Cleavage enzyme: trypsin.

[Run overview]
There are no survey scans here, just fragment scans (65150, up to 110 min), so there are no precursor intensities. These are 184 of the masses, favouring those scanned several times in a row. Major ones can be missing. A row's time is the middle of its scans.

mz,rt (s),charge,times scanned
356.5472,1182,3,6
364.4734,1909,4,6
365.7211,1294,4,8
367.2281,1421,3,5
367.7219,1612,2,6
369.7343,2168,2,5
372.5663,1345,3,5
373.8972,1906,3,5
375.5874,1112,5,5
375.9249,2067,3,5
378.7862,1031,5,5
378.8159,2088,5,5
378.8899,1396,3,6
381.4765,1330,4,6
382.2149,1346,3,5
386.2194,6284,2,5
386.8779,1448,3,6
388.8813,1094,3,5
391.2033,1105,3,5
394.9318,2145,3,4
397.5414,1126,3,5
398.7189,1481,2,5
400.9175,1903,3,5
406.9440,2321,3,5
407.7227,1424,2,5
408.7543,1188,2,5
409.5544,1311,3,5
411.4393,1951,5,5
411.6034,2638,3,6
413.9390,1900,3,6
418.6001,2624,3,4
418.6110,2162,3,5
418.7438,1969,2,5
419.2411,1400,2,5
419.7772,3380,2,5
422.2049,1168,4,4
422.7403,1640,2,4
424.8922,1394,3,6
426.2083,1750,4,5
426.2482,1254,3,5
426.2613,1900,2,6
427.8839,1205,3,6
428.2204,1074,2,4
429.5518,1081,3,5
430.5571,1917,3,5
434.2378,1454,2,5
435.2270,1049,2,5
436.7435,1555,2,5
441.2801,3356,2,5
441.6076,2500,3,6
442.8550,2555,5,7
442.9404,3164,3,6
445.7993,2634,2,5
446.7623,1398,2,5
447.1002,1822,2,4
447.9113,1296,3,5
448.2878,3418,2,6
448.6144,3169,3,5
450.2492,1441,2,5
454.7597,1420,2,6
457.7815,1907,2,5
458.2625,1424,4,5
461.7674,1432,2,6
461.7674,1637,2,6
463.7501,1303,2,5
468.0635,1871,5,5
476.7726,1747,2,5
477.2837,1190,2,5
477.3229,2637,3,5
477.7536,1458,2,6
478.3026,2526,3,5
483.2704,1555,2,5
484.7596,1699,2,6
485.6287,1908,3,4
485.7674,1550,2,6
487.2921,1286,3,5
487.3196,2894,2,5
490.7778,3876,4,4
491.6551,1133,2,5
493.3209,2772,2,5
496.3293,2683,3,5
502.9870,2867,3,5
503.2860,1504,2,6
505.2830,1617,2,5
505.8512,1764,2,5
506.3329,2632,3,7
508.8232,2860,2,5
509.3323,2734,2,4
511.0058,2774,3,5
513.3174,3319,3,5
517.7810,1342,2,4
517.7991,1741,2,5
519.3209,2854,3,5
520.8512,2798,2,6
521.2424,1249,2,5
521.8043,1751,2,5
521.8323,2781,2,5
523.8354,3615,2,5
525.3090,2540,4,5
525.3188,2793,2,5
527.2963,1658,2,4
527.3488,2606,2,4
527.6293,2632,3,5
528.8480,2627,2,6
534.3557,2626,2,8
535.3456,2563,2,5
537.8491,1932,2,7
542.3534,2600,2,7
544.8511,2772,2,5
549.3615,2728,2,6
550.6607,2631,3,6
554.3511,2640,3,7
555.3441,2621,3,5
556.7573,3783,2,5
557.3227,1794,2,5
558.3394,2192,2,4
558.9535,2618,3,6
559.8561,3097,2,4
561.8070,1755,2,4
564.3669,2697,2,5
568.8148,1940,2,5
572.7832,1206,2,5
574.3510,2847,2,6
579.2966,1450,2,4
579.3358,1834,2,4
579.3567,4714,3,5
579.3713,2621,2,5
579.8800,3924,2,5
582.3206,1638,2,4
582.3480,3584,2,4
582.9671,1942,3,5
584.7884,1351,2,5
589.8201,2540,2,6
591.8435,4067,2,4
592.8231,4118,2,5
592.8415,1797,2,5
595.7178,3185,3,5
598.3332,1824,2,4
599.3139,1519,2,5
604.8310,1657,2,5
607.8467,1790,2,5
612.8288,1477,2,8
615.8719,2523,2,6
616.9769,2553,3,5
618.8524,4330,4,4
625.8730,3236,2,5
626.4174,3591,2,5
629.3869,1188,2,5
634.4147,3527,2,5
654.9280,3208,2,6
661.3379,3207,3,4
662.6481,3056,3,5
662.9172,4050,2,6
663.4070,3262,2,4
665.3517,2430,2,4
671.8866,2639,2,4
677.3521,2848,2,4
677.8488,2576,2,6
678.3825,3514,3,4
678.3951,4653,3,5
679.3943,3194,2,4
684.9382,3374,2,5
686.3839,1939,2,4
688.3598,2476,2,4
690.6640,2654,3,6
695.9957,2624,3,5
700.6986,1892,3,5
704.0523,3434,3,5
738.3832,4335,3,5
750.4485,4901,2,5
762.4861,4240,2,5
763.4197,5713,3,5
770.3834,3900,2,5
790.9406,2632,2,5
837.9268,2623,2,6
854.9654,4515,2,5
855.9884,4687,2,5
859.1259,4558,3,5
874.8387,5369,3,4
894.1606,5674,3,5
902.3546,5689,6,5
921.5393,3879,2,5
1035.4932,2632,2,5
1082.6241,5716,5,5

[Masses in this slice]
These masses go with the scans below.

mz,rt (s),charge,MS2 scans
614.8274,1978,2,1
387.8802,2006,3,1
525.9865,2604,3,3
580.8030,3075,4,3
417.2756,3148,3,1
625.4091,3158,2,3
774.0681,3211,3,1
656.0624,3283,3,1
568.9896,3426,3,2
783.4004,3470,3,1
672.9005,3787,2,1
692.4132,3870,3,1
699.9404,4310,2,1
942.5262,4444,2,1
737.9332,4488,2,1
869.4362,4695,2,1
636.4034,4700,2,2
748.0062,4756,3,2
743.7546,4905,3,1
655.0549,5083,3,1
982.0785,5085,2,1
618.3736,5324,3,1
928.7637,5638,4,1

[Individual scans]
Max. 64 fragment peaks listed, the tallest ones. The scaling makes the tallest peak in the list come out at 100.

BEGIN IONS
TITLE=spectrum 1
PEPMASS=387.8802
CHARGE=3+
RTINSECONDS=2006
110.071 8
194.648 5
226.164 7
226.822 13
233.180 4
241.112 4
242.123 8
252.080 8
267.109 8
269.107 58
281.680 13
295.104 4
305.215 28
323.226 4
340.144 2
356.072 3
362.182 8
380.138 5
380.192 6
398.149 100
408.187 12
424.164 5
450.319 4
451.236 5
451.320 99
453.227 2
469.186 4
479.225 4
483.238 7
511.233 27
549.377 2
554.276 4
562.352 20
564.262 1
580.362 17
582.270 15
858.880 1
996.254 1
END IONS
Fragment annotation: 451.320 [y1]; 226.164 [y1(2+)]; 580.362 [y2]; 269.107 [b2]; 398.149 [b3]; 511.233 [b4]; 582.270 [b5]; 562.352 [y2-H2O]; 281.680 [y2-H2O(2+)]; 380.138 [b3-H2O]; 564.262 [b5-H2O]; 241.112 [a2]; 483.238 [a4]; 554.276 [a5]; 267.109 [int. HE]; 362.182 [int. HEL-H2O]; 380.192 [int. HEL]; 110.071 [Imm-H]; 305.215 [whole tag]
Peptide: MHELAEK[+304.2071]
Est. probability: 0.98
Next best: none found

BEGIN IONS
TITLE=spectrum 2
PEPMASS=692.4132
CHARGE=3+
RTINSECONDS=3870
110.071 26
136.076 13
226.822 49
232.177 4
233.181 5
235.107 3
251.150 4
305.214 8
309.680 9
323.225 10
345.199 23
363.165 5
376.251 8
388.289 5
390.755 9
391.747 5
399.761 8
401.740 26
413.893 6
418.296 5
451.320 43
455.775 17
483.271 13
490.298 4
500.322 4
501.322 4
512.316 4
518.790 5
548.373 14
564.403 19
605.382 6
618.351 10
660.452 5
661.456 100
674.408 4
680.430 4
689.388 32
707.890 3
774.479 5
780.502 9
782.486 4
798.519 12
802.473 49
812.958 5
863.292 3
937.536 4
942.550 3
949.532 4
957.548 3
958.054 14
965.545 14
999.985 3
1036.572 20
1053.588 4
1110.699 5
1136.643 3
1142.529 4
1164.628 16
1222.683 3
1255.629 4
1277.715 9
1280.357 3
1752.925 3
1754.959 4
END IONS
Fragment annotation: 451.320 [y1]; 564.403 [y2]; 661.456 [y3]; 798.519 [y4]; 399.761 [y4(2+)]; 1110.699 [y7]; 376.251 [b1]; 490.298 [b2]; 618.351 [b3]; 689.388 [b4]; 802.473 [b5]; 1036.572 [b7]; 1164.628 [b8]; 1277.715 [b9]; 707.890 [b10(2+)]; 812.958 [b12(2+)]; 780.502 [y4-H2O]; 774.479 [a5]; 1136.643 [a8]; 235.107 [int. YA]; 251.150 [int. LH]; 363.165 [int. YAQ]; 110.071 [Imm-H]; 136.076 [Imm-Y]; 305.214 [whole tag]
Peptide: [+304.2071]-ANQALYAQLHPIK[+304.2071]
Est. probability: 0.99
Next best: none found

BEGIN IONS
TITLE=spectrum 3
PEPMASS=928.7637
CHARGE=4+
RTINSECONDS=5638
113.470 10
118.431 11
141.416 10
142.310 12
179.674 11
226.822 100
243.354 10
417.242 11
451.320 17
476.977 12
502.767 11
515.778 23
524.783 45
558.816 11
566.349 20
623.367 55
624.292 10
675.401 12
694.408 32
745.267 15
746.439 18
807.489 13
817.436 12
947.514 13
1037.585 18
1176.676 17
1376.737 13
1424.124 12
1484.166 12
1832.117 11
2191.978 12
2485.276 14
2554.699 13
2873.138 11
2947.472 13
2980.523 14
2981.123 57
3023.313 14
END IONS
Fragment annotation: 451.320 [y1]; 566.349 [y2]; 623.367 [y3]; 694.408 [y4]; 807.489 [y5]; 1037.585 [y7]; 675.401 [b3]; 746.439 [b4]; 947.514 [b6]; 1376.737 [b11]
Peptide: [+304.2071]-LQEASNTLAGSPSALQLAYLQTLTEIAGDK[+304.2071]
Est. probability: 0.90
Next best: none found

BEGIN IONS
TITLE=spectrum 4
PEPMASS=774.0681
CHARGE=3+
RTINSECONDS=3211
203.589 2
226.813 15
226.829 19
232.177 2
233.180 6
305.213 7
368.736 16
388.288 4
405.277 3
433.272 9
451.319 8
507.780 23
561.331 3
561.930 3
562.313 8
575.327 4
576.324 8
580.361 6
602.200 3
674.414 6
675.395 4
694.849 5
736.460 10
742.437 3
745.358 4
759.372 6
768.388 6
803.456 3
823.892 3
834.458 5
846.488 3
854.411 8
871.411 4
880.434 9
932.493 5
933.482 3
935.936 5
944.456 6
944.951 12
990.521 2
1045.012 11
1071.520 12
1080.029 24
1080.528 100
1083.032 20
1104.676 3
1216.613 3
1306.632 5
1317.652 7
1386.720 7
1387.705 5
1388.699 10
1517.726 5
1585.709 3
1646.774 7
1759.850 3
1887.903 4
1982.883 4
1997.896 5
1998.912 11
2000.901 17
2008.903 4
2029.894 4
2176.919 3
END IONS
Fragment annotation: 451.319 [y1]; 580.361 [y2]; 736.460 [y3]; 368.736 [y3(2+)]; 507.780 [y5(2+)]; 1216.613 [y7]; 1317.652 [y8]; 1388.699 [y9]; 694.849 [y9(2+)]; 1517.726 [y10]; 759.372 [y10(2+)]; 1646.774 [y11]; 823.892 [y11(2+)]; 1759.850 [y12]; 880.434 [y12(2+)]; 1887.903 [y13]; 944.456 [y13(2+)]; 433.272 [b1]; 561.331 [b2]; 674.414 [b3]; 803.456 [b4]; 932.493 [b5]; 1306.632 [b9]; 834.458 [y4-NH3]; 935.936 [y13-NH3(2+)]; 405.277 [a1]; 768.388 [precursor-NH3(3+)]; 305.213 [whole tag]; 944.951 [y13(2+) 13C]
Peptide: [+304.2071]-QQIEEATSDYDREK[+304.2071]
Est. probability: 0.99
Next best: none found

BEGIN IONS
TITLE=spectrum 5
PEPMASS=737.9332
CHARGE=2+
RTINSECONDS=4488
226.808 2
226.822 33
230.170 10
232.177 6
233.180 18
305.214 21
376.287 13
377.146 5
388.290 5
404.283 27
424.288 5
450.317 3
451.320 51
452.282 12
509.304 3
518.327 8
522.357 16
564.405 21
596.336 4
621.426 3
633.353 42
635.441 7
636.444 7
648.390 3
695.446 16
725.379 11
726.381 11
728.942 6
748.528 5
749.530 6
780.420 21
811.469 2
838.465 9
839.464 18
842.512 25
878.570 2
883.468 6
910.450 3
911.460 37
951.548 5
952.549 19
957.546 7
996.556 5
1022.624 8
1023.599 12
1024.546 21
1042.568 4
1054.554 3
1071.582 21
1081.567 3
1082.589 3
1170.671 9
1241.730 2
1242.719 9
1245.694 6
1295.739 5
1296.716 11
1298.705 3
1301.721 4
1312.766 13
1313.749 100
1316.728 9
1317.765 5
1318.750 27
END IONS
Fragment annotation: 451.320 [y1]; 564.405 [y2]; 695.446 [y3]; 842.512 [y4]; 957.546 [y5]; 1071.582 [y6]; 404.283 [b1]; 518.327 [b2]; 633.353 [b3]; 780.420 [b4]; 911.460 [b5]; 1024.546 [b6]; 1054.554 [y6-NH3]; 376.287 [a1]; 883.468 [a5]; 996.556 [a6]; 377.146 [int. NDF]; 305.214 [whole tag]
Peptide: [+304.2071]-VNDFMLK[+304.2071]
Est. probability: 0.99
Next best: none found
Probable second peptide in the scan: [+304.2071]-FGSELLAK[+304.2071] [z=2] - 509.304 [b2]; 522.357 [y2]; 596.336 [b3]; 635.441 [y3]; 725.379 [b4]; 748.528 [y4]; 838.465 [b5]; 951.548 [b6]

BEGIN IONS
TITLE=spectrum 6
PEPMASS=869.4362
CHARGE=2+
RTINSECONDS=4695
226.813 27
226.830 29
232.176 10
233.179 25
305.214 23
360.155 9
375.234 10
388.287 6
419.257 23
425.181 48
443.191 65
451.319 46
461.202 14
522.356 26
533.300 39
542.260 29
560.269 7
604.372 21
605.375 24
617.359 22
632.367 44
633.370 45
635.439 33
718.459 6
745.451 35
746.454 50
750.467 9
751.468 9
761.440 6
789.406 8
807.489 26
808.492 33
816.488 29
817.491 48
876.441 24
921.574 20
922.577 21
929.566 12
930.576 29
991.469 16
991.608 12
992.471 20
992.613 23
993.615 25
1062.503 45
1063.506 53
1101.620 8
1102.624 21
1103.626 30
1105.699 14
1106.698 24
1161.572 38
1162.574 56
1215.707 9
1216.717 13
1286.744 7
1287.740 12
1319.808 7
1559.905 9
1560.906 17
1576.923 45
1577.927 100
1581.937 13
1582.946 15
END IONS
Fragment annotation: none made
Peptide: no confident match
Part of the spectrum fits: [+304.2071]-NNVLALGDLAK[+304.2071] [z=2] - 451.319 [y1]; 522.356 [y2]; 533.300 [b2]; 632.367 [b3]; 635.439 [y3]; 745.451 [b4]; 750.467 [y4]; 807.489 [y5]; 816.488 [b5]; 991.608 [y7]; 1101.620 [b8]

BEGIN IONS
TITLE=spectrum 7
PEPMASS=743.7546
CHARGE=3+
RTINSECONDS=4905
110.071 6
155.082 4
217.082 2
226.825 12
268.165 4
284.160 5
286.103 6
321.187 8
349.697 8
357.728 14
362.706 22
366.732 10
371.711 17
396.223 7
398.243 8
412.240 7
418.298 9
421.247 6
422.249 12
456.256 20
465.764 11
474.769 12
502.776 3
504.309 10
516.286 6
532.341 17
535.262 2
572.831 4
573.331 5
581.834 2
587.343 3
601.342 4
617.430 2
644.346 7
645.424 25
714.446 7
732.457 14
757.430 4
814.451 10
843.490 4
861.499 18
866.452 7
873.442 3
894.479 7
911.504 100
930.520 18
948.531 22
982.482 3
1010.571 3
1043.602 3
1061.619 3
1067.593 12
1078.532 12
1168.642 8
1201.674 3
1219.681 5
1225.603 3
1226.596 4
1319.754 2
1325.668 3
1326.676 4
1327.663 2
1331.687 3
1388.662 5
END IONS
Fragment annotation: 516.286 [y4]; 644.346 [y5]; 757.430 [y6]; 814.451 [y7]; 911.504 [y8]; 456.256 [y8(2+)]; 1010.571 [y9]; 1067.593 [y10]; 1168.642 [y11]; 418.298 [b1]; 532.341 [b2]; 645.424 [b3]; 732.457 [b4]; 861.499 [b5]; 948.531 [b6]; 1061.619 [b7]; 1219.681 [b9]; 894.479 [y8-NH3]; 714.446 [b4-H2O]; 843.490 [b5-H2O]; 930.520 [b6-H2O]; 1043.602 [b7-H2O]; 1201.674 [b9-H2O]; 617.430 [a3]; 155.082 [int. PG]; 217.082 [int. SE]; 268.165 [int. PGL]; 396.223 [int. PGLQ]
Peptide: [+304.2071]-INLSESLTGVPGLQVQNR
Est. probability: 0.99
Next best: none found

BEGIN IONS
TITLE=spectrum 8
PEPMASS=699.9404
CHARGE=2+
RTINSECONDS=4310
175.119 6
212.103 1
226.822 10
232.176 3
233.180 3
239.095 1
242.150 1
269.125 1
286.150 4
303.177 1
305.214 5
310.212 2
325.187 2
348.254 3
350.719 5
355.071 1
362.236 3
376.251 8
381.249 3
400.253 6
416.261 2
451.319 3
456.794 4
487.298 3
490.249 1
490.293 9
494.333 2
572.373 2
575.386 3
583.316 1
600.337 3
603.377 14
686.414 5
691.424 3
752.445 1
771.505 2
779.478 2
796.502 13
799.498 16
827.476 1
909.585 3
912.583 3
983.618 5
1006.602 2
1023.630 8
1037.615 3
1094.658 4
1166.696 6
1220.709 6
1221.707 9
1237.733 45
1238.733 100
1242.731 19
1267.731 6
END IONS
Fragment annotation: 175.119 [y1]; 303.177 [y2]; 416.261 [y3]; 487.298 [y4]; 796.502 [y7]; 909.585 [y8]; 1023.630 [y9]; 376.251 [b1]; 490.293 [b2]; 603.377 [b3]; 799.498 [b5]; 912.583 [b6]; 983.618 [b7]; 286.150 [y2-NH3]; 779.478 [y7-NH3]; 1006.602 [y9-NH3]; 348.254 [a1]; 575.386 [a3]; 771.505 [a5]; 691.424 [precursor-NH3(2+)]; 310.212 [int. LPV]; 325.187 [int. NLP]; 381.249 [int. PVLA]; 494.333 [int. PVLAI]; 305.214 [whole tag]
Peptide: [+304.2071]-ANLPVLAIQR
Est. probability: 0.99
Next best: none found
Probable second peptide in the scan: [+304.2071]-GPLNLPNLTR [z=2] - 572.373 [b3]; 686.414 [b4]; 827.476 [y7]; 1037.615 [y9]

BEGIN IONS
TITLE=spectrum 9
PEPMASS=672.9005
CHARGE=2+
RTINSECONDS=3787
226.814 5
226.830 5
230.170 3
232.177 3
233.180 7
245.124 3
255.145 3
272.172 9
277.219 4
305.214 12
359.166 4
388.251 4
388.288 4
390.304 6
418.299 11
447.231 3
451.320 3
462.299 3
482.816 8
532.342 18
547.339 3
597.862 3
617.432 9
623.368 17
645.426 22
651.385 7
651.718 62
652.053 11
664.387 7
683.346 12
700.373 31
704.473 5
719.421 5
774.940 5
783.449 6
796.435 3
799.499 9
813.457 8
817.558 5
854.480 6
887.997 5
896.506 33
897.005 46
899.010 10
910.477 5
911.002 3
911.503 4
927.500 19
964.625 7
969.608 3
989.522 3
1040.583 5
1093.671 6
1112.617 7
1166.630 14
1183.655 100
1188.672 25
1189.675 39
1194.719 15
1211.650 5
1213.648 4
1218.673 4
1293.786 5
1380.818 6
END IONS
Fragment annotation: 447.231 [y4]; 700.373 [y7]; 813.457 [y8]; 927.500 [y9]; 418.299 [b1]; 532.342 [b2]; 645.426 [b3]; 799.499 [b5]; 969.608 [b7]; 245.124 [y2-NH3]; 359.166 [y3-NH3]; 683.346 [y7-NH3]; 796.435 [y8-NH3]; 910.477 [y9-NH3]; 390.304 [a1]; 617.432 [a3]; 664.387 [precursor-NH3(2+)]; 305.214 [whole tag]
Peptide: [+304.2071]-LNLPGVANSR
Est. probability: 0.99
Next best: none found
Probable second peptide in the scan: [+304.2071]-M[+15.9949]QGSVTEFLK[+304.2071]PR [z=3] - 272.172 [y2]; 704.473 [y3]; 817.558 [y4]; 964.625 [y5]; 1093.671 [y6]; 1194.719 [y7]; 1293.786 [y8]; 1380.818 [y9]

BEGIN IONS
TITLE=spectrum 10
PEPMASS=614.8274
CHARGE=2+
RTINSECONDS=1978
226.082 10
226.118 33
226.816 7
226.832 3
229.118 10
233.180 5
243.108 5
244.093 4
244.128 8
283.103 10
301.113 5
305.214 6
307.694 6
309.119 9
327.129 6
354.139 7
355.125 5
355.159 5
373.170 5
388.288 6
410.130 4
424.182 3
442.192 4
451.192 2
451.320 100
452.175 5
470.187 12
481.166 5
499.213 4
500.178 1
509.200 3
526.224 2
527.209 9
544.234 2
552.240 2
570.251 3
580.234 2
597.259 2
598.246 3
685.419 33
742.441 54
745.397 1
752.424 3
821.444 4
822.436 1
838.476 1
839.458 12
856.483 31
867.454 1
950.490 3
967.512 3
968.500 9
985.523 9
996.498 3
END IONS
Fragment annotation: 451.320 [y1]; 685.419 [y3]; 742.441 [y4]; 856.483 [y5]; 985.523 [y6]; 244.128 [b3]; 373.170 [b4]; 544.234 [b6]; 839.458 [y5-NH3]; 967.512 [y6-H2O]; 968.500 [y6-NH3]; 226.118 [b3-H2O]; 355.159 [b4-H2O]; 470.187 [b5-NH3]; 526.224 [b6-H2O]; 527.209 [b6-NH3]; 597.259 [b7-H2O]; 598.246 [b7-NH3]; 226.082 [int. EN-H2O]; 229.118 [int. VE]; 243.108 [int. NGA]; 244.093 [int. EN]; 283.103 [int. ENG-H2O]; 301.113 [int. ENG]; 305.214 [whole tag]
Peptide: GSVENGAYK[+304.2071]
Est. probability: 0.99
Next best: none found

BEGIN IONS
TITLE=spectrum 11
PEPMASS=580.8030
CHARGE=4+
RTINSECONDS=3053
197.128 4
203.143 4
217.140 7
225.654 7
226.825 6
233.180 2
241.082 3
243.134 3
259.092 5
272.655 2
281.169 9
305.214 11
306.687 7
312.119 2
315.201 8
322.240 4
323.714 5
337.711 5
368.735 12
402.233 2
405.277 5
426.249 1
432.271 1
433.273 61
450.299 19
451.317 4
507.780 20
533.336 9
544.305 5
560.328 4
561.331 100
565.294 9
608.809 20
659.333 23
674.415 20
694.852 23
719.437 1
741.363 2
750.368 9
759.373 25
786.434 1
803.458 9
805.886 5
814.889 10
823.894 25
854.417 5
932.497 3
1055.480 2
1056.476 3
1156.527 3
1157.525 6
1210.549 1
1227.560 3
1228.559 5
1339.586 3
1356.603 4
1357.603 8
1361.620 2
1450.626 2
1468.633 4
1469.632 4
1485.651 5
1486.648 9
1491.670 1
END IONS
Same neutral mass as scan 4, in a different charge state, but 3 min earlier. Recurring here: that scan's b4, b5, y1, y3(2+), y5(2+), y9(2+), y10(2+) and y11(2+).
Fragment annotation: 451.317 [y1]; 368.735 [y3(2+)]; 426.249 [y4(2+)]; 507.780 [y5(2+)]; 565.294 [y6(2+)]; 608.809 [y7(2+)]; 659.333 [y8(2+)]; 694.852 [y9(2+)]; 759.373 [y10(2+)]; 823.894 [y11(2+)]; 433.273 [b1]; 561.331 [b2]; 674.415 [b3]; 803.458 [b4]; 932.497 [b5]; 719.437 [y3-NH3]; 750.368 [y10-H2O(2+)]; 814.889 [y11-H2O(2+)]; 544.305 [b2-NH3]; 786.434 [b4-NH3]; 405.277 [a1]; 533.336 [a2]; 241.082 [int. EE-H2O]; 243.134 [int. IE]; 259.092 [int. EE]; 305.214 [whole tag]
Peptide: [+304.2071]-QQIEEATSDYDREK[+304.2071]
Est. probability: 0.99
Next best: none found

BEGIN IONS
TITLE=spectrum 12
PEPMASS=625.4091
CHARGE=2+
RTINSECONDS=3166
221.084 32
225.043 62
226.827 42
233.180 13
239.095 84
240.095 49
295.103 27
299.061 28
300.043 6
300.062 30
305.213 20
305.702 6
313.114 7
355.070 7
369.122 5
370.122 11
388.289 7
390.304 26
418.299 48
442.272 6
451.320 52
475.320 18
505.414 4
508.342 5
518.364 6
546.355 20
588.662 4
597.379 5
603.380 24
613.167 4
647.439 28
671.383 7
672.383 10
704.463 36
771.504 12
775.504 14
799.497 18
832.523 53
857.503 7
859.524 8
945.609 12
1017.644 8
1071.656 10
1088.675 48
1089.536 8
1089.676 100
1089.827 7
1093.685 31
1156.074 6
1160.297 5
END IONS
Fragment annotation: 451.320 [y1]; 647.439 [y3]; 704.463 [y4]; 775.504 [y5]; 832.523 [y6]; 418.299 [b1]; 475.320 [b2]; 546.355 [b3]; 603.380 [b4]; 799.497 [b6]; 390.304 [a1]; 518.364 [a3]; 771.504 [a6]; 305.213 [whole tag]
Peptide: [+304.2071]-IGAGPVK[+304.2071]
Est. probability: 0.99
Next best: none found

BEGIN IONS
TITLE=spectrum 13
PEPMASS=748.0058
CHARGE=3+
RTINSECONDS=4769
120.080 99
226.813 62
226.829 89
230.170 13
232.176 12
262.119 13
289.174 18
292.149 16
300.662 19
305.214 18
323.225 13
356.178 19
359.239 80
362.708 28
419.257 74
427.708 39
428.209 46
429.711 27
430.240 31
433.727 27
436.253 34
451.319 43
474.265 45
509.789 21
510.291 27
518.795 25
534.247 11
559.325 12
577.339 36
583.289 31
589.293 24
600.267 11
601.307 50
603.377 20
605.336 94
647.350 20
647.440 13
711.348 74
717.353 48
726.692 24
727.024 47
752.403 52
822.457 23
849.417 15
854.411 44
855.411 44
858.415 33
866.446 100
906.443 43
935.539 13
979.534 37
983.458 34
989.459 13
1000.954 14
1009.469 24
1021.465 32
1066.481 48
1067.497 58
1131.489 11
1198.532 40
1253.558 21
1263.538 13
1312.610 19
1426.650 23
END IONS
Fragment annotation: 430.240 [y4]; 601.307 [y6]; 849.417 [y8]; 906.443 [y9]; 1021.465 [y10]; 1253.558 [y12]; 436.253 [b1]; 583.289 [b2]; 711.348 [b3]; 858.415 [b4]; 989.459 [b5]; 292.149 [y6-H2O(2+)]; 647.350 [b3-CH4SO]; 120.080 [Imm-F]; 305.214 [whole tag]
Peptide: [+304.2071]-MM[+15.9949]QFMTMDGTFGNPASR
Est. probability: 0.95
Next best: [+304.2071]-M[+15.9949]MQFMTMDGTFGNPASR, 0.05
Probable second peptide in the scan: [+304.2071]-NWFNLMM[+15.9949]EHQDDLAR [z=3] - 359.239 [y3]; 474.265 [y4]; 589.293 [y5]; 605.336 [b2]; 717.353 [y6]; 752.403 [b3]; 854.411 [y7]; 866.446 [b4]; 979.534 [b5]; 983.458 [y8]

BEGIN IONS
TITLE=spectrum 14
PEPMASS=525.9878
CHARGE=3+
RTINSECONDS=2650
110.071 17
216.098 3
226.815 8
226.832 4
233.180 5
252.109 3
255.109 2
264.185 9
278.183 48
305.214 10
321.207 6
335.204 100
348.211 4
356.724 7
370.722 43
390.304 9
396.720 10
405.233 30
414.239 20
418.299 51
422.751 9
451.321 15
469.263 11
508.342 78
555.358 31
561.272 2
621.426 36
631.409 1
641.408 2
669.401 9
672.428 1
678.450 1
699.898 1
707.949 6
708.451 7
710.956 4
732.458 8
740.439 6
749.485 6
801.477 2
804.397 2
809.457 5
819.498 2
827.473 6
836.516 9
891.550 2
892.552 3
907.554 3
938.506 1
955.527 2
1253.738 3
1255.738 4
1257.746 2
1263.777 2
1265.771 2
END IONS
Fragment annotation: 451.321 [y1]; 508.342 [y2]; 621.426 [y3]; 749.485 [y4]; 836.516 [y5]; 907.554 [y6]; 418.299 [b1]; 555.358 [b2]; 278.183 [b2(2+)]; 669.401 [b3]; 335.204 [b3(2+)]; 740.439 [b4]; 370.722 [b4(2+)]; 827.473 [b5]; 414.239 [b5(2+)]; 955.527 [b6]; 732.458 [y4-NH3]; 809.457 [b5-H2O]; 405.233 [b5-H2O(2+)]; 938.506 [b6-NH3]; 469.263 [b6-H2O(2+)]; 390.304 [a1]; 641.408 [a3]; 216.098 [int. SQ]; 252.109 [int. HN]; 110.071 [Imm-H]; 305.214 [whole tag]
Peptide: [+304.2071]-LHNASQLGK[+304.2071]
Est. probability: 0.99
Next best: none found

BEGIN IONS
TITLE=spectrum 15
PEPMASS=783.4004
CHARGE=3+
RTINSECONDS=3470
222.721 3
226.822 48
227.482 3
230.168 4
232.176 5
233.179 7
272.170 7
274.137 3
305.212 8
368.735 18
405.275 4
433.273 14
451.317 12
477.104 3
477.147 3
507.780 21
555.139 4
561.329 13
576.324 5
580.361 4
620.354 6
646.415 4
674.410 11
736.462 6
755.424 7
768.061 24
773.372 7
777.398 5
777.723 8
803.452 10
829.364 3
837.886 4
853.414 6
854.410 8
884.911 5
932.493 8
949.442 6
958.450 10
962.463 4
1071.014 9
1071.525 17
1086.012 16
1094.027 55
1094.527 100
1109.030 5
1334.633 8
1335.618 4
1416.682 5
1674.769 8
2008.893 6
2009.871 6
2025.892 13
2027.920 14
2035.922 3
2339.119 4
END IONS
Relative to scan 11, this peptide measures about 28.00 Da heavier. Shared peaks include that scan's b1, b2, b3, b4, b5, y1, y3(2+) and y5(2+). Moved by the same mass, divided by the ion's charge: scan 11's y10(2+) to 773.372, y11(2+) to 837.886.
Fragment annotation: 451.317 [y1]; 580.361 [y2]; 736.462 [y3]; 368.735 [y3(2+)]; 507.780 [y5(2+)]; 1416.682 [y9]; 773.372 [y10(2+)]; 1674.769 [y11]; 837.886 [y11(2+)]; 958.450 [y13(2+)]; 433.273 [b1]; 561.329 [b2]; 674.410 [b3]; 803.452 [b4]; 932.493 [b5]; 1334.633 [b9]; 884.911 [b12(2+)]; 949.442 [b13(2+)]; 829.364 [y11-NH3(2+)]; 405.275 [a1]; 646.415 [a3]; 777.398 [precursor-H2O(3+)]; 777.723 [precursor-NH3(3+)]; 305.212 [whole tag]
Peptide: [+304.2071]-QQIEEATS[+27.9949]DYDREK[+304.2071]
Est. probability: 0.60
Next best: [+304.2071]-QQIEEAT[+27.9949]SDYDREK[+304.2071], 0.30

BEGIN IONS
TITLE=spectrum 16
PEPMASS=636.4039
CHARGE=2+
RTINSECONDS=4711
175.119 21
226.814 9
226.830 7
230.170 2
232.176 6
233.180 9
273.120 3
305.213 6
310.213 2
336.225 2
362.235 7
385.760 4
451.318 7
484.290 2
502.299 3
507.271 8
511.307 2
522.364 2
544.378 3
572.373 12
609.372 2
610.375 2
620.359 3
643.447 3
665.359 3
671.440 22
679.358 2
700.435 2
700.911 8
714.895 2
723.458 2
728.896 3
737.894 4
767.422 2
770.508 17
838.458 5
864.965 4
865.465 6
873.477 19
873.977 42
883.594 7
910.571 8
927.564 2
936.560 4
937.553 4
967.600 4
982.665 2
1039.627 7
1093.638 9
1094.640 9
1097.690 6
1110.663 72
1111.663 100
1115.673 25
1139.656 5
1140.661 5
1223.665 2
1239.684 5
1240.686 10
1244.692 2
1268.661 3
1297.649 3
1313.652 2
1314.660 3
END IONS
Fragment annotation: 175.119 [y1]; 502.299 [y4]; 700.435 [y6]; 910.571 [y8]; 362.235 [b1]; 572.373 [b3]; 671.440 [b4]; 770.508 [b5]; 883.594 [b6]; 982.665 [b7]; 1097.690 [b8]; 273.120 [y2-NH3]; 484.290 [y4-H2O]; 544.378 [a3]; 643.447 [a4]; 310.213 [int. PLV]; 522.364 [int. PLVVL]; 305.213 [whole tag]
Peptide: [+304.2071]-GPLVVLVDR
Est. probability: 0.99
Next best: none found

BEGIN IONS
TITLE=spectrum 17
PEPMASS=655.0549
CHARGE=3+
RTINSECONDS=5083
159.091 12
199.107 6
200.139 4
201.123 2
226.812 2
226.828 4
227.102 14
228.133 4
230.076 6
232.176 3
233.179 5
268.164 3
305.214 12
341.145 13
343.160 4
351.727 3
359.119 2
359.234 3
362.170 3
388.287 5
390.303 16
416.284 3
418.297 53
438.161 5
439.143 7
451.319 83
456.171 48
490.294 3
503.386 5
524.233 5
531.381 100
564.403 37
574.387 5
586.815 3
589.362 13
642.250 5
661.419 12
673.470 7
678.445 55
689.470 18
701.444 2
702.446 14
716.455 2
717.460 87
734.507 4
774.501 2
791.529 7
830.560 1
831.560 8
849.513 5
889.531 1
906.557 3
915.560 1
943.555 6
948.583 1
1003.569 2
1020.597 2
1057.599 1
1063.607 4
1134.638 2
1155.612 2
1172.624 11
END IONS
Fragment annotation: 451.319 [y1]; 564.403 [y2]; 678.445 [y3]; 791.529 [y4]; 906.557 [y5]; 1020.597 [y6]; 418.297 [b1]; 531.381 [b2]; 717.460 [b3]; 943.555 [b5]; 1057.599 [b6]; 1172.624 [b7]; 661.419 [y3-NH3]; 774.501 [y4-NH3]; 889.531 [y5-NH3]; 1003.569 [y6-NH3]; 390.303 [a1]; 503.386 [a2]; 689.470 [a3]; 915.560 [a5]; 199.107 [int. PE-CO]; 200.139 [int. IN-CO]; 227.102 [int. PE]; 228.133 [int. IN]; 230.076 [int. ND]; 341.145 [int. PEN]; 343.160 [int. NDI]; 359.119 [int. END]; 456.171 [int. PEND]; 159.091 [Imm-W]; 305.214 [whole tag]
Peptide: [+304.2071]-IIWPENDINLK[+304.2071]
Est. probability: 0.99
Next best: none found

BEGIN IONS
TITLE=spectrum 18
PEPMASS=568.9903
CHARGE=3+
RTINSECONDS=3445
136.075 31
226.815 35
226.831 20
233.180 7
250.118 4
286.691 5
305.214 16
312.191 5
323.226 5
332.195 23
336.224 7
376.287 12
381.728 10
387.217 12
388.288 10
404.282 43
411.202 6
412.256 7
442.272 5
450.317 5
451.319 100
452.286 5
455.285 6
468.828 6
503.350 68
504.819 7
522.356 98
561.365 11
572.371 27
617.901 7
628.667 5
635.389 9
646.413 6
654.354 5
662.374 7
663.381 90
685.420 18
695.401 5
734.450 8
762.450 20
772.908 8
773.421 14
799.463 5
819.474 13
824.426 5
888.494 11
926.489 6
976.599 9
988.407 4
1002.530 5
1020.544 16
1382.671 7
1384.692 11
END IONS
Fragment annotation: 451.319 [y1]; 522.356 [y2]; 685.420 [y3]; 799.463 [y4]; 404.282 [b1]; 503.350 [b2]; 663.381 [b3]; 762.450 [b4]; 819.474 [b5]; 1020.544 [b7]; 926.489 [y6-NH3]; 888.494 [b6-H2O]; 1002.530 [b7-H2O]; 376.287 [a1]; 635.389 [a3]; 734.450 [a4]; 136.075 [Imm-Y]; 305.214 [whole tag]
Peptide: [+304.2071]-VVC[+57.0215]VGSNYAK[+304.2071]
Est. probability: 0.99
Next best: none found

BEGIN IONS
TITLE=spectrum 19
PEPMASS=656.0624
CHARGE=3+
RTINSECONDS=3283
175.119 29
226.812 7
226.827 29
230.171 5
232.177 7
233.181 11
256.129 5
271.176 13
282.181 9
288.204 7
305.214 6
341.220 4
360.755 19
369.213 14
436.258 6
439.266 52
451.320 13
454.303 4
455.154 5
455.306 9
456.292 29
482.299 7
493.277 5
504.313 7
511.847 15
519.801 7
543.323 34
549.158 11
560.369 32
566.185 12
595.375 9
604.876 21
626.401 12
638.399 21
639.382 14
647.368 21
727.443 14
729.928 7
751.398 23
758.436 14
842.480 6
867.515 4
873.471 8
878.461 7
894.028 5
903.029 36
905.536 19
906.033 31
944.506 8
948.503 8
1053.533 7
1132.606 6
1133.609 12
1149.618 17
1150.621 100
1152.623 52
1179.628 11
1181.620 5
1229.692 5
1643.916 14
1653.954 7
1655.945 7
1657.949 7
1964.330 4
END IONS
Fragment annotation: 451.320 [y1]; 595.375 [y3]; 758.436 [y4]; 873.471 [y5]; 944.506 [y6]; 1229.692 [y9]; 455.306 [b3(2+)]; 511.847 [b4(2+)]; 604.876 [b6(2+)]; 729.928 [b8(2+)]; 305.214 [whole tag]
Peptide: [+304.2071]-K[+304.2071]ATLADYSGK[+304.2071]
Est. probability: 0.90
Next best: none found

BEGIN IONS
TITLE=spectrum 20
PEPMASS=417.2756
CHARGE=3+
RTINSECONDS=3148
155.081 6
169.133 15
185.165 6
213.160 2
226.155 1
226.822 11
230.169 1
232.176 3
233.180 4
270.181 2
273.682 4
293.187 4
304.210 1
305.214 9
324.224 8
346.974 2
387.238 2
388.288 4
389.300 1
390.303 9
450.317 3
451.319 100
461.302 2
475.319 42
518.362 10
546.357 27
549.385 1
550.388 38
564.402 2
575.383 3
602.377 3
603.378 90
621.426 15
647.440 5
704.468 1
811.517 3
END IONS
Same neutral mass as scan 12, in a different charge state and at about the same time. Recurring here: scan 12's b2, b3, b4, y1, y3 and y4.
Fragment annotation: 451.319 [y1]; 550.388 [y2]; 647.440 [y3]; 324.224 [y3(2+)]; 704.468 [y4]; 475.319 [b2]; 546.357 [b3]; 603.378 [b4]; 390.303 [a1]; 518.362 [a3]; 575.383 [a4]; 155.081 [int. GP]; 305.214 [whole tag]
Peptide: [+304.2071]-IGAGPVK[+304.2071]
Est. probability: 0.95
Next best: none found

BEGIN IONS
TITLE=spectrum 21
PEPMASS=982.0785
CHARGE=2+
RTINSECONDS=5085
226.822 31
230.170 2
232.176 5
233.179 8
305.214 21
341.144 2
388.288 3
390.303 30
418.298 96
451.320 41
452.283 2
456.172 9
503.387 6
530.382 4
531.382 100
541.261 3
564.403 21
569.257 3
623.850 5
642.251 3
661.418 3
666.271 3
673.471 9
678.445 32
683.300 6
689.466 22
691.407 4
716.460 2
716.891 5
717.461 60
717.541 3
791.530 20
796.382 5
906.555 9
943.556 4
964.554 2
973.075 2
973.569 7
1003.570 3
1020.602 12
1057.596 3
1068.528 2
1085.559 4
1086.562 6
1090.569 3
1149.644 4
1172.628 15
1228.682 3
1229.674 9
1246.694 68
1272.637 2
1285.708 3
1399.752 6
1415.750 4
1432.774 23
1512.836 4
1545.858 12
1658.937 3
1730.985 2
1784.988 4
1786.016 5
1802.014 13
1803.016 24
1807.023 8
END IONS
The same neutral mass as scan 17, in a different charge state and at about the same time. Shared peaks include that scan's b6, b7, y1, y2, y3, y4, y5 and y6.
Fragment annotation: 451.320 [y1]; 564.403 [y2]; 678.445 [y3]; 791.530 [y4]; 906.555 [y5]; 1020.602 [y6]; 1149.644 [y7]; 1246.694 [y8]; 623.850 [y8(2+)]; 1432.774 [y9]; 716.891 [y9(2+)]; 1545.858 [y10]; 418.298 [b1]; 531.382 [b2]; 717.461 [b3]; 943.556 [b5]; 1057.596 [b6]; 1172.628 [b7]; 1285.708 [b8]; 1399.752 [b9]; 1512.836 [b10]; 661.418 [y3-NH3]; 1003.570 [y6-NH3]; 1228.682 [y8-H2O]; 1229.674 [y8-NH3]; 1415.750 [y9-NH3]; 390.303 [a1]; 503.387 [a2]; 689.466 [a3]; 973.075 [precursor-H2O(2+)]; 973.569 [precursor-NH3(2+)]; 341.144 [int. PEN]; 456.172 [int. PEND]; 569.257 [int. PENDI]; 683.300 [int. PENDIN]; 305.214 [whole tag]
Peptide: [+304.2071]-IIWPENDINLK[+304.2071]
Est. probability: 0.99
Next best: none found

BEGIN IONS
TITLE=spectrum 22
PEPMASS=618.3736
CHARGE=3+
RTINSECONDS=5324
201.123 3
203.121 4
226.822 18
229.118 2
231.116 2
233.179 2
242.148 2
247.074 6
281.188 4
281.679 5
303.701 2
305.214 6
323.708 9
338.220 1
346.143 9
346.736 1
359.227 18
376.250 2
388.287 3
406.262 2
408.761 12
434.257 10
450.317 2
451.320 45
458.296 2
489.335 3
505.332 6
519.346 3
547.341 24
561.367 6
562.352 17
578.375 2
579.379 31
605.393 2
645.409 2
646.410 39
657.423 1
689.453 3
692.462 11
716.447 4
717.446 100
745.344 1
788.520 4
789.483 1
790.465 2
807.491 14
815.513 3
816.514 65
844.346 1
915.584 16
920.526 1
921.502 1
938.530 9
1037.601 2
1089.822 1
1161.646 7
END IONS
Fragment annotation: 451.320 [y1]; 579.379 [y2]; 692.462 [y3]; 346.736 [y3(2+)]; 807.491 [y4]; 938.530 [y5]; 1037.601 [y6]; 434.257 [b1]; 547.341 [b2]; 646.410 [b3]; 717.446 [b4]; 816.514 [b5]; 915.584 [b6]; 1161.646 [b8]; 561.367 [y2-H2O]; 562.352 [y2-NH3]; 281.679 [y2-NH3(2+)]; 338.220 [y3-NH3(2+)]; 789.483 [y4-H2O]; 790.465 [y4-NH3]; 920.526 [y5-H2O]; 921.502 [y5-NH3]; 406.262 [a1]; 519.346 [a2]; 689.453 [a4]; 788.520 [a5]; 201.123 [int. DL-CO]; 203.121 [int. VM-CO]; 229.118 [int. DL]; 231.116 [int. VM]; 242.148 [int. LQ]; 247.074 [int. MD]; 346.143 [int. VMD]; 305.214 [whole tag]
Peptide: [+304.2071]-EIVAVVMDLQK[+304.2071]
Est. probability: 0.99
Next best: none found

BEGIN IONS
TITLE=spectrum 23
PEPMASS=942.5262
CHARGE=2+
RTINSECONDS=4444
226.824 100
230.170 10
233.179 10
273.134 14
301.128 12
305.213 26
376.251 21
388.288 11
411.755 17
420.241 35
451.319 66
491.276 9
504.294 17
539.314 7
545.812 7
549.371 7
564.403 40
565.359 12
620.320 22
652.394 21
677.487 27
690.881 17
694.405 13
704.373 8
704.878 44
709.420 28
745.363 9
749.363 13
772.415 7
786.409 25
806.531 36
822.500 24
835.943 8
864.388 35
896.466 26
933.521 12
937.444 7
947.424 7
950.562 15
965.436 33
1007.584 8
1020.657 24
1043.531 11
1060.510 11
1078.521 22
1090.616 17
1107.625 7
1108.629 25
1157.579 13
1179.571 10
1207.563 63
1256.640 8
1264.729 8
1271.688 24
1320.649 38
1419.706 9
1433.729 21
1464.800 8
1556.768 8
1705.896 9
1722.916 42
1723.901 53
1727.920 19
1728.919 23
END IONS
Fragment annotation: 451.319 [y1]; 564.403 [y2]; 677.487 [y3]; 806.531 [y4]; 1020.657 [y6]; 1264.729 [y8]; 1464.800 [y10]; 420.241 [b1]; 491.276 [b2]; 620.320 [b3]; 749.363 [b4]; 864.388 [b5]; 965.436 [b6]; 1078.521 [b7]; 1207.563 [b8]; 1320.649 [b9]; 1433.729 [b10]; 947.424 [b6-H2O]; 1060.510 [b7-H2O]; 937.444 [a6]; 1179.571 [a8]; 933.521 [precursor-H2O(2+)]; 305.213 [whole tag]
Peptide: [+304.2071]-DAEEDTIEILK[+304.2071]
Est. probability: 0.99
Next best: none found
Probable second peptide in the scan: [+304.2071]-AYLGLQGTYHYVNFSDENK[+304.2071] [z=3] - 539.314 [b2]; 565.359 [y2]; 652.394 [b3]; 694.405 [y3]; 709.420 [b4]; 822.500 [b5]; 896.466 [y5]; 950.562 [b6]; 1007.584 [b7]; 1043.531 [y6]; 1108.629 [b8]; 1157.579 [y7]; 1256.640 [y8]; 1271.688 [b9]; 1419.706 [y9]; 1556.768 [y10]

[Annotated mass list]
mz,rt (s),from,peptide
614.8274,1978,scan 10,GSVENGAYK[+304.2071]
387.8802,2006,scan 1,MHELAEK[+304.2071]
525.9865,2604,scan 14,[+304.2071]-LHNASQLGK[+304.2071]
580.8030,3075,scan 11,[+304.2071]-QQIEEATSDYDREK[+304.2071]
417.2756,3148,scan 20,[+304.2071]-IGAGPVK[+304.2071]
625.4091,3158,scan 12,[+304.2071]-IGAGPVK[+304.2071]
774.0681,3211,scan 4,[+304.2071]-QQIEEATSDYDREK[+304.2071]
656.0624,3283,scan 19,[+304.2071]-K[+304.2071]ATLADYSGK[+304.2071]
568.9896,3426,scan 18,[+304.2071]-VVC[+57.0215]VGSNYAK[+304.2071]
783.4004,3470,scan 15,[+304.2071]-QQIEEATS[+27.9949]DYDREK[+304.2071] (site uncertain)
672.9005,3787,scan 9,[+304.2071]-LNLPGVANSR
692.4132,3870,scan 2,[+304.2071]-ANQALYAQLHPIK[+304.2071]
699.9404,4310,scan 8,[+304.2071]-ANLPVLAIQR
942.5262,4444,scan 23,[+304.2071]-DAEEDTIEILK[+304.2071]
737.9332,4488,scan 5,[+304.2071]-VNDFMLK[+304.2071]
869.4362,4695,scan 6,unlabelled
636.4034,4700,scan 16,[+304.2071]-GPLVVLVDR
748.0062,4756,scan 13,[+304.2071]-MM[+15.9949]QFMTMDGTFGNPASR (site uncertain)
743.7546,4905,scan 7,[+304.2071]-INLSESLTGVPGLQVQNR
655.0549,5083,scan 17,[+304.2071]-IIWPENDINLK[+304.2071]
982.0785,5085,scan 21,[+304.2071]-IIWPENDINLK[+304.2071]
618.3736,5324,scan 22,[+304.2071]-EIVAVVMDLQK[+304.2071]
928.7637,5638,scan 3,[+304.2071]-LQEASNTLAGSPSALQLAYLQTLTEIAGDK[+304.2071]